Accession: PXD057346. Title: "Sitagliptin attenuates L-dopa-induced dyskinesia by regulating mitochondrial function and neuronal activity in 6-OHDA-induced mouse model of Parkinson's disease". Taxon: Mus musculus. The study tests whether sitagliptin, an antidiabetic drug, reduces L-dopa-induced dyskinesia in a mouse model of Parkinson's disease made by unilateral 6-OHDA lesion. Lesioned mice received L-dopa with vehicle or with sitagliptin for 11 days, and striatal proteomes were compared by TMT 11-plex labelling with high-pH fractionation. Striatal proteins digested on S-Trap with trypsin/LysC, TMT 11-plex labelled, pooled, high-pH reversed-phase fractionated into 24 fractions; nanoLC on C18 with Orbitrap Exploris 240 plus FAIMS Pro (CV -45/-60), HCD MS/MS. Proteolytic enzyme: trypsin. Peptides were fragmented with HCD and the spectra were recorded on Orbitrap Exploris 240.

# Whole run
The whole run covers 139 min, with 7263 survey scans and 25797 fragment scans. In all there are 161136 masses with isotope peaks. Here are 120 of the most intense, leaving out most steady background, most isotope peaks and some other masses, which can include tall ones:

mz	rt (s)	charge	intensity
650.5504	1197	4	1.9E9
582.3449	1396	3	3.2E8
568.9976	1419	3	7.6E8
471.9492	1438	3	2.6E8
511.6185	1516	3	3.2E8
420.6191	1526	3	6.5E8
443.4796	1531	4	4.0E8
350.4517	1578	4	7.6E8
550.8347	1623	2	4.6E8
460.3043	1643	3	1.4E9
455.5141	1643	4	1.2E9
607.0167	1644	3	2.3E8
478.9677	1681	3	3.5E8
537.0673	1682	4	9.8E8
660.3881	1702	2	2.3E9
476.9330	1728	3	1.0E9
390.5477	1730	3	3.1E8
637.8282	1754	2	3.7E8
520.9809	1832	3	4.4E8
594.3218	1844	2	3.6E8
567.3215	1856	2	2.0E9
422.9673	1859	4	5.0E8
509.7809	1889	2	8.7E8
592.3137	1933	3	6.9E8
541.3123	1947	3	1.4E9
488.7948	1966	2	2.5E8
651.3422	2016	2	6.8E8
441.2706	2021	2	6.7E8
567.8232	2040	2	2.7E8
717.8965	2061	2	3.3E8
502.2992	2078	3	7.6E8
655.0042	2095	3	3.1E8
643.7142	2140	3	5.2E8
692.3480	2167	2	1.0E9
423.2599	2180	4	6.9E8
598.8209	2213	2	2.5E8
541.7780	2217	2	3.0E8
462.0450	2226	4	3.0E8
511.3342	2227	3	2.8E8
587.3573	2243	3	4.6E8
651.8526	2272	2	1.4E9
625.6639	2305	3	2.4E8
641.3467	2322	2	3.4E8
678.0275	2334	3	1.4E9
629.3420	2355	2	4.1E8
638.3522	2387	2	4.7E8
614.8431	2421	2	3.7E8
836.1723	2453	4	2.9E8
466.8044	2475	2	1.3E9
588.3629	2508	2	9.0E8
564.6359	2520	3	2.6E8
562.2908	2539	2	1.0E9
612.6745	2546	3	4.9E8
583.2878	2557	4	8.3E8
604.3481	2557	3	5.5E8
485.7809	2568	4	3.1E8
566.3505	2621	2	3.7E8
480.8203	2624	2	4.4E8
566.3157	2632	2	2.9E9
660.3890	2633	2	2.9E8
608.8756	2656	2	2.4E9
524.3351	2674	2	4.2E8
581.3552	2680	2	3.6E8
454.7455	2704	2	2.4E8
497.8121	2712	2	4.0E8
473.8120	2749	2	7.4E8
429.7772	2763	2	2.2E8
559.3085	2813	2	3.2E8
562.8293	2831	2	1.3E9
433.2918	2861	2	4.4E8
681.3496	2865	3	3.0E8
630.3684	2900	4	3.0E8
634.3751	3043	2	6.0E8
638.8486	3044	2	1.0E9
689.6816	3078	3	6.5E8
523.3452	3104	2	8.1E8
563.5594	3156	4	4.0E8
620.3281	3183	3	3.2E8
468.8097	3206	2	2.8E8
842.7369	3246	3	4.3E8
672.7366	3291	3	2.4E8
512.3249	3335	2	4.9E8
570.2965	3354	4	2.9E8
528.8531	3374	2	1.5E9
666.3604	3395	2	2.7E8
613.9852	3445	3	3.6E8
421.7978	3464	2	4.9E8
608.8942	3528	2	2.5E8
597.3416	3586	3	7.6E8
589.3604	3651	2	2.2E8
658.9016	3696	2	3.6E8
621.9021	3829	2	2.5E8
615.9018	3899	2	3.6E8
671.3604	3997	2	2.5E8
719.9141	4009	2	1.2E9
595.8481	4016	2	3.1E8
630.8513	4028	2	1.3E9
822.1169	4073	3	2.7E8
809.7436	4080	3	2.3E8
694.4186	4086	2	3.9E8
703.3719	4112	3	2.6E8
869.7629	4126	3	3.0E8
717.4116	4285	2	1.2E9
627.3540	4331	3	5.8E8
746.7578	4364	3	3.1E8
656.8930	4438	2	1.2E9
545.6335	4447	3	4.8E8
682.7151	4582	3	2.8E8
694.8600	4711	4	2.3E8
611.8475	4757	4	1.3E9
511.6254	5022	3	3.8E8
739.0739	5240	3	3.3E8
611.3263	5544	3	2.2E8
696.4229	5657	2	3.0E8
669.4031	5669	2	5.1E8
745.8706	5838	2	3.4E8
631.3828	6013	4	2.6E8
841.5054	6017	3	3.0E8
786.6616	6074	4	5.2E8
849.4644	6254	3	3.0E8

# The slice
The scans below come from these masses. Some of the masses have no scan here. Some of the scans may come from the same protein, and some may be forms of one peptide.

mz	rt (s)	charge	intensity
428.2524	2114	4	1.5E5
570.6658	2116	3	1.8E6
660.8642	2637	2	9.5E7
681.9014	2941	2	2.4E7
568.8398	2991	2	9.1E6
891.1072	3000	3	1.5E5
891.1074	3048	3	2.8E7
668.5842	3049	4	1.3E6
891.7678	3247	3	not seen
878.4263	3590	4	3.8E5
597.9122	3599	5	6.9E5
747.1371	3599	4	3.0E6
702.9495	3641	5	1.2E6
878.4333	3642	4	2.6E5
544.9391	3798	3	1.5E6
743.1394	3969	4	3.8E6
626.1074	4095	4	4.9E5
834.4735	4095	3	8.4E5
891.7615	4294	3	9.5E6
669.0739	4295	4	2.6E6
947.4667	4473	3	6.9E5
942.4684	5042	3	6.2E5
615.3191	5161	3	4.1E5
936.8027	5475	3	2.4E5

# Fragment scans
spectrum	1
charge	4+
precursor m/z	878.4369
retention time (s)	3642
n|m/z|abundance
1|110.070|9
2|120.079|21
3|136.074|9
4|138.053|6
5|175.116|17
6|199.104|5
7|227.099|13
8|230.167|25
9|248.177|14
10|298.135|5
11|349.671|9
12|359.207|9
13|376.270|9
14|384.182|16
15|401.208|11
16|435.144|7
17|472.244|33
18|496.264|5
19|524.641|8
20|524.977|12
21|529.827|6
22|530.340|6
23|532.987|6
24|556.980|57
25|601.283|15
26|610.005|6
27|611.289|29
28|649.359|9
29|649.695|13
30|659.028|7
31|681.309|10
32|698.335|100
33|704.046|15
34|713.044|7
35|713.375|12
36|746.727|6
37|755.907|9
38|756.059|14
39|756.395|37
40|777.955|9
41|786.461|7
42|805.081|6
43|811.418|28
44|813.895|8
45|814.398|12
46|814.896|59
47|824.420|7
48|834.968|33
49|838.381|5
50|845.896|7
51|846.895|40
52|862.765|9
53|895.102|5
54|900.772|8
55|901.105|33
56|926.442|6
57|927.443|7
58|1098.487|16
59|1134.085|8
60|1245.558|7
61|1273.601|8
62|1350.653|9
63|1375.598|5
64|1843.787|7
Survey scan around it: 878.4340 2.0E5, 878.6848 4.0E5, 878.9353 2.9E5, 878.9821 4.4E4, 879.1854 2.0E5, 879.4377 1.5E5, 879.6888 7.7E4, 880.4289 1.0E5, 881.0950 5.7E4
Shortlist:
- [+229.1629]-EHDVK[+229.1629]K[+229.1629]EDGTFYEFGDDIPEAPER, probability 0.99
Source protein: Asparagine--tRNA ligase, cytoplasmic (Nars1, Q8BP47)
Marked peaks:
* 110.070 = immonium H
* 120.079 = immonium F
* 136.074 = immonium Y
* 175.116 = y1
* 199.104 = PE-CO internal
* 227.099 = PE internal
* 230.167 = tag ion
* 298.135 = PEA internal
* 349.671 = y6 2+
* 359.207 = b1
* 384.182 = y3-NH3
* 401.208 = y3
* 435.144 = FGDD internal
* 472.244 = y4
* 496.264 = b2
* 556.980 = b8 3+
* 601.283 = y5
* 611.289 = b3
* 681.309 = y6-NH3
* 698.335 = y6
* 713.044 = b12 3+
* 713.375 = b12 3+ isotope
* 756.059 = b13 3+
* 756.395 = b13 3+ isotope
* 805.081 = b14 3+
* 811.418 = y7
* 834.968 = b8 2+
* 900.772 = b17 3+
* 926.442 = y8
* 1098.487 = y10
* 1245.558 = y11
* 1350.653 = b17 2+

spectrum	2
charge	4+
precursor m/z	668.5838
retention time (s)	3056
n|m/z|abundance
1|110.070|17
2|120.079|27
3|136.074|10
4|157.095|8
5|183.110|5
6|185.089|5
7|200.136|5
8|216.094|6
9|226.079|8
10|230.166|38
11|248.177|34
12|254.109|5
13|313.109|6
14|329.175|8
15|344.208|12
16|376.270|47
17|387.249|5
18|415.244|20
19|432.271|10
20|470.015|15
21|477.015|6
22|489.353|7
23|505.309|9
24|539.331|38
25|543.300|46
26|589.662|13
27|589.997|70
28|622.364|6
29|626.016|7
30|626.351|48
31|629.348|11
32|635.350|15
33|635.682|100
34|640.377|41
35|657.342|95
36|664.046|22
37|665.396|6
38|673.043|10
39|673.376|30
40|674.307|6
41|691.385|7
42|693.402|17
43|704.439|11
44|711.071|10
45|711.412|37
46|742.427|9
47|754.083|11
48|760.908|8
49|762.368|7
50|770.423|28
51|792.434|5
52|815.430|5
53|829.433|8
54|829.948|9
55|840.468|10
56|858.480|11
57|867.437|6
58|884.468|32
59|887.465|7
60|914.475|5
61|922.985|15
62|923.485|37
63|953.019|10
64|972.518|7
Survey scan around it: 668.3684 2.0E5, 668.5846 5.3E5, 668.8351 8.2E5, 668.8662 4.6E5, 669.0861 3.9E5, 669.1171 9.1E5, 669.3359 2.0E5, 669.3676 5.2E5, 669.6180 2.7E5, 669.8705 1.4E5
Shortlist:
- [+229.1629]-NAQNINPSSSQNSQNFATYK[+229.1629], probability 0.99
Source protein: Glutamate receptor 2 (Gria2, P23819)
Marked peaks:
* 120.079 = immonium F
* 136.074 = immonium Y
* 157.095 = PS-CO internal
* 185.089 = PS internal
* 216.094 = SQ internal
* 230.166 = tag ion
* 344.208 = b1
* 376.270 = y1
* 387.249 = a2
* 415.244 = b2
* 539.331 = y2
* 543.300 = b3
* 622.364 = y3-H2O
* 629.348 = a4
* 640.377 = y3
* 657.342 = b4
* 693.402 = y4-H2O
* 711.412 = y4
* 742.427 = a5
* 770.423 = b5
* 840.468 = y5-H2O
* 858.480 = y5
* 867.437 = b6-NH3
* 884.468 = b6
* 972.518 = y6

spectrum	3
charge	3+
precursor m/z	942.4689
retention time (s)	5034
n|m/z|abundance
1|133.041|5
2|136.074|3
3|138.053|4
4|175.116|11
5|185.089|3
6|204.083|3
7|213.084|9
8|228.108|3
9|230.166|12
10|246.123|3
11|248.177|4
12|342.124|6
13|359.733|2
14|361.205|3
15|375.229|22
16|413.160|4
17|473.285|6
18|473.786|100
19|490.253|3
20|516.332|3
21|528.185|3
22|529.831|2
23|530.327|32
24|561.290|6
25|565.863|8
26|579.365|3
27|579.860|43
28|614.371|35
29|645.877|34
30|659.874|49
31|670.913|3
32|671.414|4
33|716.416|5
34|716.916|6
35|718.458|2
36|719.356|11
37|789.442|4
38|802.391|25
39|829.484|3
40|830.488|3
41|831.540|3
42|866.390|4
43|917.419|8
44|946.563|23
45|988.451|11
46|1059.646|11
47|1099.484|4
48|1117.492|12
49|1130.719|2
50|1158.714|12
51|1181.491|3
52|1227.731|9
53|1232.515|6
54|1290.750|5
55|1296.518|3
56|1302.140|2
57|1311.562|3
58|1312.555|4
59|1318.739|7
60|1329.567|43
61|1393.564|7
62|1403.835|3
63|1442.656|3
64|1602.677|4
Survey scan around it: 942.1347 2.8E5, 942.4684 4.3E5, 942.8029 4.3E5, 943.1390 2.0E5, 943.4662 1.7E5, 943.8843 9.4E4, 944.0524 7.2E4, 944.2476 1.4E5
Shortlist:
- [+229.1629]-MK[+229.1629]LDIVC[+57.0215]IPDEADM[+15.9949]GTADSLR at M+1, probability 0.99
Source protein: Translation initiation factor eIF2B subunit gamma (Eif2b3, B1AUN2)
Marked peaks:
* 133.041 = immonium C(cam)
* 175.116 = y1
* 185.089 = PD-CO internal
* 213.084 = PD internal
* 230.166 = tag ion
* 342.124 = PDE internal
* 359.733 = b2 2+
* 361.205 = b1
* 375.229 = y3
* 413.160 = PDEA internal
* 473.786 = b4 2+
* 490.253 = y4
* 528.185 = PDEAD internal
* 530.327 = b5 2+
* 561.290 = y5
* 579.860 = b6 2+
* 659.874 = b7 2+
* 716.416 = b8 2+
* 716.916 = b8 2+ isotope
* 718.458 = b2
* 719.356 = y7
* 802.391 = y8-CH4SO
* 831.540 = b3
* 866.390 = y8
* 917.419 = y9-CH4SO
* 946.563 = b4
* 988.451 = y10-CH4SO
* 1059.646 = b5
* 1117.492 = y11-CH4SO
* 1130.719 = a6
* 1158.714 = b6
* 1181.491 = y11
* 1232.515 = y12-CH4SO
* 1290.750 = a7
* 1296.518 = y12
* 1318.739 = b7
* 1329.567 = y13-CH4SO
* 1393.564 = y13
* 1442.656 = y14-CH4SO
* 1602.677 = y15-CH4SO

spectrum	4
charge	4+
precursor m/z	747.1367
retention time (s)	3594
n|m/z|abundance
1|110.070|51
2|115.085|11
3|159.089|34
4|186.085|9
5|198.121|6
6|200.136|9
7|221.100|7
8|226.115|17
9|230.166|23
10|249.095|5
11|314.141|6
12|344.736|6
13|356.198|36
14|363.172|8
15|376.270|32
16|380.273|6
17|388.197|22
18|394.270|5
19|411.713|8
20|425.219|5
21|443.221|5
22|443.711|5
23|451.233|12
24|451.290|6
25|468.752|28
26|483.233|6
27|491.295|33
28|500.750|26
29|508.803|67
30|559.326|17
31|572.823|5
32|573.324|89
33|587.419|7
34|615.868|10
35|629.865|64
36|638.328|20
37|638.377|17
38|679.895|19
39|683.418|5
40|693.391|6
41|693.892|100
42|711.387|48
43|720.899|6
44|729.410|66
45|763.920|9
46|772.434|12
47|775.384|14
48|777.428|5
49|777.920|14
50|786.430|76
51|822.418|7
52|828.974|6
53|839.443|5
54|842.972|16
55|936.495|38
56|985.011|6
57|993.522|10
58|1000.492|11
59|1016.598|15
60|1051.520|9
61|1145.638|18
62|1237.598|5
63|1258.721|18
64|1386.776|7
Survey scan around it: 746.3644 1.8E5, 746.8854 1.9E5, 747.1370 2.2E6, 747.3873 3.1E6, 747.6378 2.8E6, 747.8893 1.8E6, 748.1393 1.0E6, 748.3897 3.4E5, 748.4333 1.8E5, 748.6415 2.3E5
Shortlist:
- [+229.1629]-K[+229.1629]TVNDELQANIWDPQHM[+15.9949]DK[+229.1629], probability 0.99
Source protein: Protein EFR3 homolog B (Efr3b, Q6ZQ18)
Marked peaks:
* 110.070 = immonium H
* 159.089 = immonium W
* 186.085 = AN internal
* 198.121 = PQ-CO internal
* 226.115 = PQ internal
* 230.166 = tag ion
* 314.141 = QAN internal
* 344.736 = b2 2+
* 356.198 = y4-CH4SO 2+
* 363.172 = PQH internal
* 376.270 = y1
* 388.197 = y4 2+
* 394.270 = b3 2+
* 443.221 = y5-H2O 2+
* 443.711 = y5-NH3 2+
* 451.290 = b4 2+
* 468.752 = y6-CH4SO 2+
* 491.295 = y2
* 500.750 = y6 2+
* 508.803 = b5 2+
* 573.324 = b6 2+
* 587.419 = b1
* 629.865 = b7 2+
* 638.328 = y3
* 693.892 = b8 2+
* 711.387 = y4-CH4SO
* 720.899 = b9-NH3 2+
* 729.410 = b9 2+
* 775.384 = y4
* 777.428 = b10-H2O 2+
* 777.920 = b10-NH3 2+
* 786.430 = b10 2+
* 839.443 = y5-CH4SO
* 842.972 = b11 2+
* 936.495 = y6-CH4SO
* 985.011 = b13-NH3 2+
* 993.522 = b13 2+
* 1000.492 = y6
* 1016.598 = b5
* 1051.520 = y7-CH4SO
* 1145.638 = b6
* 1237.598 = y8-CH4SO
* 1258.721 = b7
* 1386.776 = b8

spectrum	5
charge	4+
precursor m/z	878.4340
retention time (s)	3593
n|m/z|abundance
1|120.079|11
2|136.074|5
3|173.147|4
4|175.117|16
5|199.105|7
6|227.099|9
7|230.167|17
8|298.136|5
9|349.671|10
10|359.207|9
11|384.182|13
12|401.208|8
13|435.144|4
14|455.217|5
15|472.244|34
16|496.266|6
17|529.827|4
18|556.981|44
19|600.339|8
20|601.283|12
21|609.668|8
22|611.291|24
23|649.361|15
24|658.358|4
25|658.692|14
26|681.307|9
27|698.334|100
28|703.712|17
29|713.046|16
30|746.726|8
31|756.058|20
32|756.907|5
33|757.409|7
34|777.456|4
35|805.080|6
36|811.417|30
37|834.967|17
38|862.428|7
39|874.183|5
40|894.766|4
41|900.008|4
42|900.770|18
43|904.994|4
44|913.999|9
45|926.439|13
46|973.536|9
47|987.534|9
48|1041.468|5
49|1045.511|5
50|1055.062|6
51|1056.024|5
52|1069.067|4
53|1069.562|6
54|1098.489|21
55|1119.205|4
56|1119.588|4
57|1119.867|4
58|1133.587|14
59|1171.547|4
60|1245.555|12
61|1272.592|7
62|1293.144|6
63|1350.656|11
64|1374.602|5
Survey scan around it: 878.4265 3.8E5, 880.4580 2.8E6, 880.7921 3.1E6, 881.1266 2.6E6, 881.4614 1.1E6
The same precursor as scan 1. Recurring here: scan 1's y4, y5, y6, y6 2+, y7, y8, y10 and y11.
Shortlist:
- [+229.1629]-EHDVK[+229.1629]K[+229.1629]EDGTFYEFGDDIPEAPER, probability 0.99
Source protein: Asparagine--tRNA ligase, cytoplasmic (Nars1, Q8BP47)
Marked peaks:
* 120.079 = immonium F
* 136.074 = immonium Y
* 175.117 = y1
* 199.105 = PE-CO internal
* 227.099 = PE internal
* 230.167 = tag ion
* 298.136 = PEA internal
* 349.671 = y6 2+
* 359.207 = b1
* 384.182 = y3-NH3
* 401.208 = y3
* 435.144 = FGDD internal
* 455.217 = y4-NH3
* 472.244 = y4
* 496.266 = b2
* 556.981 = b8 3+
* 601.283 = y5
* 609.668 = b10 3+
* 611.291 = b3
* 658.692 = b11 3+
* 681.307 = y6-NH3
* 698.334 = y6
* 713.046 = b12 3+
* 756.058 = b13 3+
* 777.456 = b7 2+
* 805.080 = b14 3+
* 811.417 = y7
* 834.967 = b8 2+
* 862.428 = b16 3+
* 874.183 = precursor-NH3 4+
* 900.770 = b17 3+
* 904.994 = b10-H2O 2+
* 913.999 = b10 2+
* 926.439 = y8
* 987.534 = b11 2+
* 1041.468 = y9
* 1069.067 = b12 2+
* 1069.562 = b12 2+ isotope
* 1098.489 = y10
* 1133.587 = b13 2+
* 1245.555 = y11
* 1293.144 = b16 2+
* 1350.656 = b17 2+
* 1374.602 = y12

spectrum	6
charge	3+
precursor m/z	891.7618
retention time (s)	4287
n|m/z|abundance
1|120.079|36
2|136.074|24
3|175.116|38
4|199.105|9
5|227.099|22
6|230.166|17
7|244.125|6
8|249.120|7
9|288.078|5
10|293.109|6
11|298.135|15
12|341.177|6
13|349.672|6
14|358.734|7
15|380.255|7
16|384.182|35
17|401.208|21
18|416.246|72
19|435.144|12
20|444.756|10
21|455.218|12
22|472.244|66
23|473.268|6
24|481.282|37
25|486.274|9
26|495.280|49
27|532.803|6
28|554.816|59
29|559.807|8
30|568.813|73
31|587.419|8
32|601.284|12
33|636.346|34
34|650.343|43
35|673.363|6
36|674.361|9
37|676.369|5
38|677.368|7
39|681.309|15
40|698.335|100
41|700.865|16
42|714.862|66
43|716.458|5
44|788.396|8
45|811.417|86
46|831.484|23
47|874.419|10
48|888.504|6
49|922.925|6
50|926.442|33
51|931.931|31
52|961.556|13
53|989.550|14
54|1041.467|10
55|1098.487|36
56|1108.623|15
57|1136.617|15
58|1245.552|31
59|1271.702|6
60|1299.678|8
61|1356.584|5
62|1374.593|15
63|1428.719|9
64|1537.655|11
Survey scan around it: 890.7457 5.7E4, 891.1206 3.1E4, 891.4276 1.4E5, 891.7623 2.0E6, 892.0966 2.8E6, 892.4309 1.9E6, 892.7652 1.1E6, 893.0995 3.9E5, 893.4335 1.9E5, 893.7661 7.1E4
Against scan 5, the neutral mass is about 837.44 Da lighter. The peaks in common include that scan's y6, y6 2+, y7, y8, y9, y10, y11 and y12. Moved by the same mass, divided by the ion's charge: that scan's b7 2+ to 358.734 (b2 2+ here), b8 2+ to 416.246 (b3 2+ here), b10 2+ to 495.280 (b5 2+ here), b11 2+ to 568.813 (b6 2+ here), b12 2+ to 650.343 (b7 2+ here).
Shortlist:
- [+229.1629]-K[+229.1629]EDGTFYEFGDDIPEAPER, probability 0.99
Source protein: Asparagine--tRNA ligase, cytoplasmic (Nars1, Q8BP47)
Marked peaks:
* 120.079 = immonium F
* 136.074 = immonium Y
* 175.116 = y1
* 199.105 = PE-CO internal
* 227.099 = PE internal
* 230.166 = tag ion
* 249.120 = TF internal
* 288.078 = GDD internal
* 293.109 = YE internal
* 298.135 = PEA internal
* 349.672 = y6 2+
* 358.734 = b2 2+
* 384.182 = y3-NH3
* 401.208 = y3
* 416.246 = b3 2+
* 435.144 = FGDD internal
* 444.756 = b4 2+
* 455.218 = y4-NH3
* 472.244 = y4
* 486.274 = b5-H2O 2+
* 495.280 = b5 2+
* 559.807 = b6-H2O 2+
* 568.813 = b6 2+
* 587.419 = b1
* 601.284 = y5
* 650.343 = b7 2+
* 681.309 = y6-NH3
* 698.335 = y6
* 714.862 = b8 2+
* 716.458 = b2
* 788.396 = b9 2+
* 811.417 = y7
* 831.484 = b3
* 874.419 = b11 2+
* 888.504 = b4
* 922.925 = b12-H2O 2+
* 926.442 = y8
* 931.931 = b12 2+
* 961.556 = a5
* 989.550 = b5
* 1041.467 = y9
* 1098.487 = y10
* 1108.623 = a6
* 1136.617 = b6
* 1245.552 = y11
* 1299.678 = b7
* 1356.584 = y12-H2O
* 1374.593 = y12
* 1428.719 = b8
* 1537.655 = y13

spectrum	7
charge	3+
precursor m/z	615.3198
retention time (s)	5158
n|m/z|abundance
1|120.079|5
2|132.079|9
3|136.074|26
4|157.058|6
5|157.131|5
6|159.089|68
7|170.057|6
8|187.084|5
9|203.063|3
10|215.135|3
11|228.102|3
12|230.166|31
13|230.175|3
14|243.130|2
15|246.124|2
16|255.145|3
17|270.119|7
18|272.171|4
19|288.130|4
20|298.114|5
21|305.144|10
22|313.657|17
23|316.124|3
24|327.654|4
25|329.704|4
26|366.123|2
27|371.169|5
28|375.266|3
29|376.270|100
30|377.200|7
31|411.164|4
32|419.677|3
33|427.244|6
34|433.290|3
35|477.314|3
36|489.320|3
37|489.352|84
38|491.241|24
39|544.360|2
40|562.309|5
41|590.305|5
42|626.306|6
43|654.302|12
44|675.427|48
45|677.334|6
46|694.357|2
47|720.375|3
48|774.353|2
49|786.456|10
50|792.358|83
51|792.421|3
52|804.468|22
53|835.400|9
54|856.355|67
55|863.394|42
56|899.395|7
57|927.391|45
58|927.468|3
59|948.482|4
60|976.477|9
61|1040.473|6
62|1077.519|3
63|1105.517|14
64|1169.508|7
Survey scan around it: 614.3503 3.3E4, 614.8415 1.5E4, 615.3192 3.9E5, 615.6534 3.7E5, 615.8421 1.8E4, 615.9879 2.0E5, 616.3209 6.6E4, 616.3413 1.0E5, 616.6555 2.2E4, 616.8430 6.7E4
Shortlist:
- [+229.1629]-M[+15.9949]NYSDAIEWLK[+229.1629], probability 0.99
Source protein: Asparagine--tRNA ligase, cytoplasmic (Nars1, Q8BP47)
Marked peaks:
* 136.074 = immonium Y
* 159.089 = immonium W
* 203.063 = SD internal
* 215.135 = IE-CO internal
* 230.166 = tag ion
* 243.130 = IE internal
* 288.130 = EW-CO internal
* 298.114 = EW-H2O internal
* 316.124 = EW internal
* 329.704 = y3-NH3 2+
* 366.123 = YSD internal
* 376.270 = y1
* 377.200 = b1
* 427.244 = b2-CH4SO
* 489.352 = y2
* 491.241 = b2
* 590.305 = b3-CH4SO
* 626.306 = a3
* 654.302 = b3
* 675.427 = y3
* 677.334 = b4-CH4SO
* 786.456 = y4-H2O
* 792.358 = b5-CH4SO
* 804.468 = y4
* 856.355 = b5
* 863.394 = b6-CH4SO
* 899.395 = a6
* 927.391 = b6
* 976.477 = b7-CH4SO
* 1040.473 = b7
* 1105.517 = b8-CH4SO
* 1169.508 = b8

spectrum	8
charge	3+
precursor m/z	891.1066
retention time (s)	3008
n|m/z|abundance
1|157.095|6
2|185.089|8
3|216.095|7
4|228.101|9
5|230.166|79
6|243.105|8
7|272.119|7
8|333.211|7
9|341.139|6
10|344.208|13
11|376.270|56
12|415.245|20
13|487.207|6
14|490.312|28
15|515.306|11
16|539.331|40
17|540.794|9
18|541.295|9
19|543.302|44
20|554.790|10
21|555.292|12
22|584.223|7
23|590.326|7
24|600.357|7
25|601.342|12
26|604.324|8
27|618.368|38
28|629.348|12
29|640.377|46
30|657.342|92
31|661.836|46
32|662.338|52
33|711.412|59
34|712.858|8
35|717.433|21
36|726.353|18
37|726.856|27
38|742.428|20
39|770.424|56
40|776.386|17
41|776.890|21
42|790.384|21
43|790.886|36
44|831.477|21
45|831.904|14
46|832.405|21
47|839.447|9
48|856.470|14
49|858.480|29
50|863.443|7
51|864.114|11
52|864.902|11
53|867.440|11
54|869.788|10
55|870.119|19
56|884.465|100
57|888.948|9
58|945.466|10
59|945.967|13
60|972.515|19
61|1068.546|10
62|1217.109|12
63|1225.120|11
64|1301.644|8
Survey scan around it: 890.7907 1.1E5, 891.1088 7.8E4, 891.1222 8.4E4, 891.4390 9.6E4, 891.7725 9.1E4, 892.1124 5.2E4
The same neutral mass as scan 2, in a different charge state. Recurring here: that scan's b5, b6, y1, y2, y3, y4, y5 and y6.
Shortlist:
- [+229.1629]-NAQNINPSSSQNSQNFATYK[+229.1629], probability 0.99
Source protein: Glutamate receptor 2 (Gria2, P23819)
Marked peaks:
* 157.095 = PS-CO internal
* 185.089 = PS internal
* 216.095 = SQ internal
* 230.166 = tag ion
* 243.105 = QN internal
* 272.119 = PSS internal
* 344.208 = b1
* 376.270 = y1
* 415.245 = b2
* 487.207 = PSSSQ internal
* 515.306 = a3
* 539.331 = y2
* 543.302 = b3
* 629.348 = a4
* 640.377 = y3
* 657.342 = b4
* 711.412 = y4
* 742.428 = a5
* 770.424 = b5
* 856.470 = a6
* 858.480 = y5
* 867.440 = b6-NH3
* 884.465 = b6
* 972.515 = y6
* 1068.546 = b8
* 1301.644 = y9

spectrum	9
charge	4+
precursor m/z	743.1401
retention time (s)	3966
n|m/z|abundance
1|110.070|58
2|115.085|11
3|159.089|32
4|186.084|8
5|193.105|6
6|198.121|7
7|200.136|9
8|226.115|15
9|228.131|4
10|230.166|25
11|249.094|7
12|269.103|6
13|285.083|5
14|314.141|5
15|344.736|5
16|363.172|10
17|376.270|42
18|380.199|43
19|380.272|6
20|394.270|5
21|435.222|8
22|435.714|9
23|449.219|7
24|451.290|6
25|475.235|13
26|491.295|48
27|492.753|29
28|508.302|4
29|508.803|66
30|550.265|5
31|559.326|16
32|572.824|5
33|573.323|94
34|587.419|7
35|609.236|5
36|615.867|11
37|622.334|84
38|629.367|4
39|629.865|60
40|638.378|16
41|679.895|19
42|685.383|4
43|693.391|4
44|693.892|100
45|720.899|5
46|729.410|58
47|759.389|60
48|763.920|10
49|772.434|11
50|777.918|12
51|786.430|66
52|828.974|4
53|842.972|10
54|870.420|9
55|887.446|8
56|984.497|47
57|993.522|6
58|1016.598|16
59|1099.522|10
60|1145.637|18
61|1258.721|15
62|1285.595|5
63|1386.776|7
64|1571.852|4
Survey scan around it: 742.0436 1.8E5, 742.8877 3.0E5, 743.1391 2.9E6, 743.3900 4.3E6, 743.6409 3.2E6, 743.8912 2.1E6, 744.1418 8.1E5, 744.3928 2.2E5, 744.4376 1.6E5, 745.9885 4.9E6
Relative to scan 4, this peptide measures about 15.99 Da lighter. Shared peaks include that scan's b8, b8 2+, b9 2+, b10 2+, b11 2+, b13 2+, y1 and y2. Shifted by that mass, divided by the ion's charge: that scan's y3 to 622.334, y4 to 759.389, y4 2+ to 380.199, y6 to 984.497, y6 2+ to 492.753.
Shortlist:
- [+229.1629]-K[+229.1629]TVNDELQANIWDPQHMDK[+229.1629], probability 0.99
Source protein: Protein EFR3 homolog B (Efr3b, Q6ZQ18)
Marked peaks:
* 110.070 = immonium H
* 159.089 = immonium W
* 186.084 = AN internal
* 198.121 = PQ-CO internal
* 200.136 = NI-CO internal
* 226.115 = PQ internal
* 228.131 = NI internal
* 230.166 = tag ion
* 269.103 = HM internal
* 314.141 = QAN internal
* 344.736 = b2 2+
* 363.172 = PQH internal
* 376.270 = y1
* 380.199 = y4 2+
* 394.270 = b3 2+
* 435.222 = y5-H2O 2+
* 435.714 = y5-NH3 2+
* 451.290 = b4 2+
* 491.295 = y2
* 492.753 = y6 2+
* 508.803 = b5 2+
* 550.265 = y7 2+
* 573.323 = b6 2+
* 587.419 = b1
* 609.236 = PQHMD internal
* 622.334 = y3
* 629.865 = b7 2+
* 685.383 = b8-NH3 2+
* 693.892 = b8 2+
* 720.899 = b9-NH3 2+
* 729.410 = b9 2+
* 759.389 = y4
* 777.918 = b10-NH3 2+
* 786.430 = b10 2+
* 842.972 = b11 2+
* 870.420 = y5-NH3
* 887.446 = y5
* 984.497 = y6
* 993.522 = b13 2+
* 1016.598 = b5
* 1099.522 = y7
* 1145.637 = b6
* 1258.721 = b7
* 1285.595 = y8
* 1386.776 = b8
* 1571.852 = b10

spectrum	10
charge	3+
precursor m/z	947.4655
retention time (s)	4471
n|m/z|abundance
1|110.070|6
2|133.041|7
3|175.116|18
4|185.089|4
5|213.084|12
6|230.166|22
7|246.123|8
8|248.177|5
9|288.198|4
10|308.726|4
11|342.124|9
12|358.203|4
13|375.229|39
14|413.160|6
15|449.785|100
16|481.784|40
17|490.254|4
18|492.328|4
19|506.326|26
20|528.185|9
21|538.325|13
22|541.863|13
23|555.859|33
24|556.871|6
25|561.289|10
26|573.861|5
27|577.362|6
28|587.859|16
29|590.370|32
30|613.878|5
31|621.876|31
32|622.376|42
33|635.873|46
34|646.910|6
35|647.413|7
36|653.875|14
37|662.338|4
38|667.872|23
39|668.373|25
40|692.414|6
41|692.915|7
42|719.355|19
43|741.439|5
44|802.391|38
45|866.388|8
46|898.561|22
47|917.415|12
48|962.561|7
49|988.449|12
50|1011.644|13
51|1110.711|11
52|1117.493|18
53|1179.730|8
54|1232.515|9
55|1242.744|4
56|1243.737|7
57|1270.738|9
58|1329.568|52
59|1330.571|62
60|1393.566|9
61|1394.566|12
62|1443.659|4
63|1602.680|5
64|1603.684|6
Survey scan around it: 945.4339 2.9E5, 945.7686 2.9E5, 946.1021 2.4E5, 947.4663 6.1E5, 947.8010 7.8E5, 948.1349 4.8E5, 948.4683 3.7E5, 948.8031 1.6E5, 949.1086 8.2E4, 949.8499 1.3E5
Shortlist:
- [+229.1629]-M[+15.9949]K[+229.1629]LDIVC[+57.0215]IPDEADM[+15.9949]GTADSLR, probability 0.99
Source protein: Translation initiation factor eIF2B subunit gamma (Eif2b3, B1AUN2)
Marked peaks:
* 133.041 = immonium C(cam)
* 175.116 = y1
* 230.166 = tag ion
* 288.198 = y2
* 342.124 = PDE internal
* 358.203 = y3-NH3
* 375.229 = y3
* 413.160 = PDEA internal
* 481.784 = b4 2+
* 490.254 = y4
* 528.185 = PDEAD internal
* 538.325 = b5 2+
* 561.289 = y5
* 587.859 = b6 2+
* 662.338 = y6
* 667.872 = b7 2+
* 668.373 = b7 2+ isotope
* 719.355 = y7
* 802.391 = y8-CH4SO
* 866.388 = y8
* 898.561 = b4-CH4SO
* 917.415 = y9-CH4SO
* 962.561 = b4
* 988.449 = y10-CH4SO
* 1011.644 = b5-CH4SO
* 1110.711 = b6-CH4SO
* 1117.493 = y11-CH4SO
* 1232.515 = y12-CH4SO
* 1270.738 = b7-CH4SO
* 1329.568 = y13-CH4SO
* 1330.571 = y13-CH4SO isotope
* 1393.566 = y13
* 1394.566 = y13 isotope
* 1602.680 = y15-CH4SO
* 1603.684 = y15-CH4SO isotope

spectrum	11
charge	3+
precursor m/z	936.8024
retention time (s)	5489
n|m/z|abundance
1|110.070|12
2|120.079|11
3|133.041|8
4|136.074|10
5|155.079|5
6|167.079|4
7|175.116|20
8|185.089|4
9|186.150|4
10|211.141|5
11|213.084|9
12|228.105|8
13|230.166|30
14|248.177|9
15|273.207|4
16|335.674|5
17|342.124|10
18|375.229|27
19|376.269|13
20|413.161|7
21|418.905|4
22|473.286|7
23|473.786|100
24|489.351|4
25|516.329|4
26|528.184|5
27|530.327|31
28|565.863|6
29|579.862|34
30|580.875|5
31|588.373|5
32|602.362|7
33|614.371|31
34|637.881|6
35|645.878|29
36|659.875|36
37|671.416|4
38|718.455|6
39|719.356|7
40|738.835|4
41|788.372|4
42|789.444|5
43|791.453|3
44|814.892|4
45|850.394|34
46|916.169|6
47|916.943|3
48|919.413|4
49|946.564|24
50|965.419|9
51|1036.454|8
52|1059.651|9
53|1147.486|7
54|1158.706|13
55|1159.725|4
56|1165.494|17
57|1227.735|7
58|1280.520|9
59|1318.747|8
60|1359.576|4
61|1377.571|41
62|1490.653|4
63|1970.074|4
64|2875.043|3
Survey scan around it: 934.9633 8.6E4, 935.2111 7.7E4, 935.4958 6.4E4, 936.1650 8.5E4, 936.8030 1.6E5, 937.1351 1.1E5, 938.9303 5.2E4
Against scan 10, this peptide measures about 31.99 Da lighter. The peaks in common include that scan's y1, y3 and y7.
Shortlist:
- [+229.1629]-MK[+229.1629]LDIVC[+57.0215]IPDEADMGTADSLR, probability 0.99
Source protein: Translation initiation factor eIF2B subunit gamma (Eif2b3, B1AUN2)
Marked peaks:
* 133.041 = immonium C(cam)
* 175.116 = y1
* 185.089 = PD-CO internal
* 211.141 = IP internal
* 213.084 = PD internal
* 230.166 = tag ion
* 342.124 = PDE internal
* 375.229 = y3
* 413.161 = PDEA internal
* 473.786 = b4 2+
* 528.184 = PDEAD internal
* 530.327 = b5 2+
* 579.862 = b6 2+
* 659.875 = b7 2+
* 718.455 = b2
* 719.356 = y7
* 850.394 = y8
* 946.564 = b4
* 965.419 = y9
* 1036.454 = y10
* 1059.651 = b5
* 1147.486 = y11-H2O
* 1158.706 = b6
* 1165.494 = y11
* 1280.520 = y12
* 1318.747 = b7
* 1377.571 = y13
* 1490.653 = y14

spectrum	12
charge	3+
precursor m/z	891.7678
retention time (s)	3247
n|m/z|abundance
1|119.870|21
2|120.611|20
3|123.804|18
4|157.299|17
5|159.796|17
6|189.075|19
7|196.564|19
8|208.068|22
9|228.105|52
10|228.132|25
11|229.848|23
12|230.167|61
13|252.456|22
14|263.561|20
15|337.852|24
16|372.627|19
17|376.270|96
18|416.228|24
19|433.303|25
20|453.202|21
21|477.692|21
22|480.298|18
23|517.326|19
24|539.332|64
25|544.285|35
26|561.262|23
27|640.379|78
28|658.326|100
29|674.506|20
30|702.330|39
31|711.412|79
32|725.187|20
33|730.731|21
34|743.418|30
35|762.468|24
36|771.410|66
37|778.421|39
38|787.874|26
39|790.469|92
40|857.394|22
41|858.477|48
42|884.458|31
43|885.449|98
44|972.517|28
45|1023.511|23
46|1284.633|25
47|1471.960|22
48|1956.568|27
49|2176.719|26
Shortlist:
- [+229.1629]-N[+0.9840]AQNINPSSSQNSQNFATYK[+229.1629] at M+1, probability 0.60
- [+229.1629]-N[+0.9840]AQNINPSSSQN[+0.9840]SQNFATYK[+229.1629], probability 0.20
- [+229.1629]-N[+0.9840]AQNINPSSSQ[+0.9840]NSQNFATYK[+229.1629], probability 0.05
Source protein: Glutamate receptor 2 (Gria2, P23819)
Marked peaks, assuming the first:
* 228.132 = NI internal
* 230.167 = tag ion
* 376.270 = y1
* 416.228 = b2
* 539.332 = y2
* 544.285 = b3
* 640.379 = y3
* 658.326 = b4
* 711.412 = y4
* 743.418 = a5
* 771.410 = b5
* 858.477 = y5
* 885.449 = b6
* 972.517 = y6
* 1284.633 = y9-NH3

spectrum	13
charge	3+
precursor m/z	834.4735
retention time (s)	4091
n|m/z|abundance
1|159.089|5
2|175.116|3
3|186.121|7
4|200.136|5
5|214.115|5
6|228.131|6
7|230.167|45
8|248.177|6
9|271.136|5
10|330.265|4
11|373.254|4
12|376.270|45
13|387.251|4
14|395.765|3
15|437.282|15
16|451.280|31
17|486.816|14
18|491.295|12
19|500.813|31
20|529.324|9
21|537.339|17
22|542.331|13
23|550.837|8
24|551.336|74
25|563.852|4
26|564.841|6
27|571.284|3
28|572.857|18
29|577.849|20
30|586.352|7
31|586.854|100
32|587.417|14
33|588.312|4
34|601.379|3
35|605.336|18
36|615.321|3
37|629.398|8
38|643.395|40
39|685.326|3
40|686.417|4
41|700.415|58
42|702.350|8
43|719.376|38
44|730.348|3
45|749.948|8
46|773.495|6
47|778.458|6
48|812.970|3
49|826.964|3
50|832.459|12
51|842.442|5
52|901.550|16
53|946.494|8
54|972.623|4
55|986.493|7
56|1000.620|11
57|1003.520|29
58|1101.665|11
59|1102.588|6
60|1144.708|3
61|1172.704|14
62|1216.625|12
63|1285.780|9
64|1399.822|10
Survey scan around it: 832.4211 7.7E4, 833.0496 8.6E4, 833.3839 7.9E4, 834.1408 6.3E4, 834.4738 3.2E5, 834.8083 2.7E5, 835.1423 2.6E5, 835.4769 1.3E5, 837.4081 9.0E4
Shortlist:
- [+229.1629]-K[+229.1629]WQVTAINVGNINNDK[+229.1629], probability 0.99
Source protein: Glutamate receptor 2 (Gria2, P23819)
Marked peaks:
* 159.089 = immonium W
* 186.121 = NV-CO internal
* 200.136 = QV-CO internal
* 214.115 = NV internal
* 228.131 = QV internal
* 230.167 = tag ion
* 271.136 = NVG internal
* 376.270 = y1
* 387.251 = b2 2+
* 451.280 = b3 2+
* 491.295 = y2
* 500.813 = b4 2+
* 542.331 = b5-H2O 2+
* 551.336 = b5 2+
* 577.849 = b6-H2O 2+
* 586.854 = b6 2+
* 587.417 = b1
* 588.312 = y3-NH3
* 605.336 = y3
* 643.395 = b7 2+
* 700.415 = b8 2+
* 702.350 = y4-NH3
* 719.376 = y4
* 749.948 = b9 2+
* 773.495 = b2
* 778.458 = b10 2+
* 826.964 = b11-NH3 2+
* 832.459 = y5
* 901.550 = b3
* 946.494 = y6
* 972.623 = a4
* 986.493 = y7-NH3
* 1000.620 = b4
* 1003.520 = y7
* 1101.665 = b5
* 1102.588 = y8
* 1144.708 = a6
* 1172.704 = b6
* 1216.625 = y9
* 1285.780 = b7
* 1399.822 = b8

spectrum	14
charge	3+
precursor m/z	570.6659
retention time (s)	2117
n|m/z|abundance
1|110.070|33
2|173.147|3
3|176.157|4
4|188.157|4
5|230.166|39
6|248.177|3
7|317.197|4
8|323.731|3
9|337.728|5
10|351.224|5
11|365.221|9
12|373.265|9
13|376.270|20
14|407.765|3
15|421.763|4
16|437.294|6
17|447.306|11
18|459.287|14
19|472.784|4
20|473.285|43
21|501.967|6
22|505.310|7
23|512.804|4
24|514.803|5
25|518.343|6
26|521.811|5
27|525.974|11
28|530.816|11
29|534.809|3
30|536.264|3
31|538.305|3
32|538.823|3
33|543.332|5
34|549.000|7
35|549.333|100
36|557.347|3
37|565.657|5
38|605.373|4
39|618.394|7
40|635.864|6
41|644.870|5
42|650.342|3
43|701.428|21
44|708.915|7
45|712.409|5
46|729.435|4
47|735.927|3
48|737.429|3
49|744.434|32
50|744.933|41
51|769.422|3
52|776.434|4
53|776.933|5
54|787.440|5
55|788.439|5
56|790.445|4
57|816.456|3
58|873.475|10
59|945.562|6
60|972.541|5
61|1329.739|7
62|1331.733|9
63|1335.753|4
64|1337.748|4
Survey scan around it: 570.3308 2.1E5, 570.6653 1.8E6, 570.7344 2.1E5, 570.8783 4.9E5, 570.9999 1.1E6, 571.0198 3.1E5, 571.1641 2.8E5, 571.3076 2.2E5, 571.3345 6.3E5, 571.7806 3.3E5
Shortlist:
- [+229.1629]-SK[+229.1629]VGDM[+15.9949]LEK[+229.1629], probability 0.99
Source protein: PCI domain-containing protein 2 (Pcid2, Q8BFV2)
Marked peaks:
* 230.166 = tag ion
* 317.197 = b1
* 337.728 = b2 2+
* 376.270 = y1
* 473.285 = b5 2+
* 505.310 = y2
* 549.333 = precursor-CH4SO 3+
* 618.394 = y3
* 701.428 = y4-CH4SO
* 816.456 = y5-CH4SO
* 873.475 = y6-CH4SO
* 945.562 = b5
* 972.541 = y7-CH4SO

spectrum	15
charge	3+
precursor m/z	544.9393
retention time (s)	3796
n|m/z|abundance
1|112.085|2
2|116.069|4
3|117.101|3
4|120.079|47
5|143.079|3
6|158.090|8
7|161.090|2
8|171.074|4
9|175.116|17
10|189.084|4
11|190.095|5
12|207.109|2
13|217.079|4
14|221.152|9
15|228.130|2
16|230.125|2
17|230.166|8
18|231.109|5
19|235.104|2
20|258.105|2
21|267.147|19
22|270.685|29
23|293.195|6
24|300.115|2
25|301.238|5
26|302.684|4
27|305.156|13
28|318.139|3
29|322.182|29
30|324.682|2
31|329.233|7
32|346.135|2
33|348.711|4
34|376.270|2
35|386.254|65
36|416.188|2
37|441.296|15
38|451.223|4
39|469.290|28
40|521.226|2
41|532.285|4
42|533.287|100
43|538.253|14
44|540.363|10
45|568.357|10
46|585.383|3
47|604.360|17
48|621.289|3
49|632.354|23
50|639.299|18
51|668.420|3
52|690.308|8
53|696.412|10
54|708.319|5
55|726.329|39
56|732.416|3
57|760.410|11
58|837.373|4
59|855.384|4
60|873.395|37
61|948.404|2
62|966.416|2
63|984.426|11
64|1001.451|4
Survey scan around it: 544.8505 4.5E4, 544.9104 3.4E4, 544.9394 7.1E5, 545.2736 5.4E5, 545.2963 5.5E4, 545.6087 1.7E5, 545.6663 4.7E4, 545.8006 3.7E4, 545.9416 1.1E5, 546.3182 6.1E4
Shortlist:
- [+229.1629]-VGM[+15.9949]VQFSTSEFR, probability 0.99
Source protein: Glutamate receptor 2 (Gria2, P23819)
Marked peaks:
* 112.085 = immonium R-NH3
* 120.079 = immonium F
* 158.090 = y1-NH3
* 161.090 = ST-CO internal
* 171.074 = ST-H2O internal
* 175.116 = y1
* 189.084 = ST internal
* 207.109 = FS-CO internal
* 217.079 = SE internal
* 228.130 = VQ internal
* 230.166 = tag ion
* 235.104 = FS internal
* 301.238 = a1
* 305.156 = y2-NH3
* 322.182 = y2
* 329.233 = b1
* 386.254 = b2
* 451.223 = y3
* 469.290 = b3-CH4SO
* 521.226 = y4-NH3
* 533.287 = b3
* 538.253 = y4
* 568.357 = b4-CH4SO
* 604.360 = a4
* 621.289 = y5-H2O
* 632.354 = b4
* 639.299 = y5
* 696.412 = b5-CH4SO
* 708.319 = y6-H2O
* 726.329 = y6
* 732.416 = a5
* 760.410 = b5
* 855.384 = y7-H2O
* 873.395 = y7
* 984.426 = y8-NH3
* 1001.451 = y8

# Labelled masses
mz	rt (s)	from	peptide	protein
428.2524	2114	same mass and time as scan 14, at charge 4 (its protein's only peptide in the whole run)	[+229.1629]-SK[+229.1629]VGDM[+15.9949]LEK[+229.1629]	Pcid2 (rests on one peptide)
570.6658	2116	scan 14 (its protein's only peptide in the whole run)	[+229.1629]-SK[+229.1629]VGDM[+15.9949]LEK[+229.1629]	Pcid2 (rests on one peptide)
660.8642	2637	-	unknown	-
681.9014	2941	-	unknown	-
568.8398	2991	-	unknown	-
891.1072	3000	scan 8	[+229.1629]-NAQNINPSSSQNSQNFATYK[+229.1629]	Gria2
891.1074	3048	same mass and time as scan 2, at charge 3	[+229.1629]-NAQNINPSSSQNSQNFATYK[+229.1629]	Gria2
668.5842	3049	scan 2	[+229.1629]-NAQNINPSSSQNSQNFATYK[+229.1629]	Gria2
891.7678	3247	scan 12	[+229.1629]-N[+0.9840]AQNINPSSSQNSQNFATYK[+229.1629] at M+1 (modification uncertain)	Gria2
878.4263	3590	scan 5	[+229.1629]-EHDVK[+229.1629]K[+229.1629]EDGTFYEFGDDIPEAPER	Nars1
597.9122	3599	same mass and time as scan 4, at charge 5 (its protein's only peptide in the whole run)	[+229.1629]-K[+229.1629]TVNDELQANIWDPQHM[+15.9949]DK[+229.1629]	Efr3b (rests on one peptide)
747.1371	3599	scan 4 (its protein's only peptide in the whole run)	[+229.1629]-K[+229.1629]TVNDELQANIWDPQHM[+15.9949]DK[+229.1629]	Efr3b (rests on one peptide)
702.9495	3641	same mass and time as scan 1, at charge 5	[+229.1629]-EHDVK[+229.1629]K[+229.1629]EDGTFYEFGDDIPEAPER	Nars1
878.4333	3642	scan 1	[+229.1629]-EHDVK[+229.1629]K[+229.1629]EDGTFYEFGDDIPEAPER	Nars1
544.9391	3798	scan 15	[+229.1629]-VGM[+15.9949]VQFSTSEFR	Gria2
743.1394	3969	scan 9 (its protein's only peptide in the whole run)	[+229.1629]-K[+229.1629]TVNDELQANIWDPQHMDK[+229.1629]	Efr3b (rests on one peptide)
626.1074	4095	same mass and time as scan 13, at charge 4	[+229.1629]-K[+229.1629]WQVTAINVGNINNDK[+229.1629]	Gria2
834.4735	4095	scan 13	[+229.1629]-K[+229.1629]WQVTAINVGNINNDK[+229.1629]	Gria2
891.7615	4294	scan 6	[+229.1629]-K[+229.1629]EDGTFYEFGDDIPEAPER	Nars1
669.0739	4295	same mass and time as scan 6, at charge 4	[+229.1629]-K[+229.1629]EDGTFYEFGDDIPEAPER	Nars1
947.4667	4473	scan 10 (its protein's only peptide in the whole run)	[+229.1629]-M[+15.9949]K[+229.1629]LDIVC[+57.0215]IPDEADM[+15.9949]GTADSLR	Eif2b3 (rests on one peptide)
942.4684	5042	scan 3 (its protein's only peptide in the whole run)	[+229.1629]-MK[+229.1629]LDIVC[+57.0215]IPDEADM[+15.9949]GTADSLR at M+1	Eif2b3 (rests on one peptide)
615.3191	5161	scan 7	[+229.1629]-M[+15.9949]NYSDAIEWLK[+229.1629]	Nars1
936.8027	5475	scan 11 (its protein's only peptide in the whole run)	[+229.1629]-MK[+229.1629]LDIVC[+57.0215]IPDEADMGTADSLR	Eif2b3 (rests on one peptide)

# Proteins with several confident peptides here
- Scans 1, 5, 6 and 7: 3 peptides of Asparagine--tRNA ligase, cytoplasmic (Nars1, Q8BP47). These scans cover residues 402-436 of its 559 residues.
- Scans 2, 8, 12, 13 and 15: 3 peptides of Glutamate receptor 2 (Gria2, P23819). These scans cover residues 46-57, 172-187 and 851-870 of its 883 residues.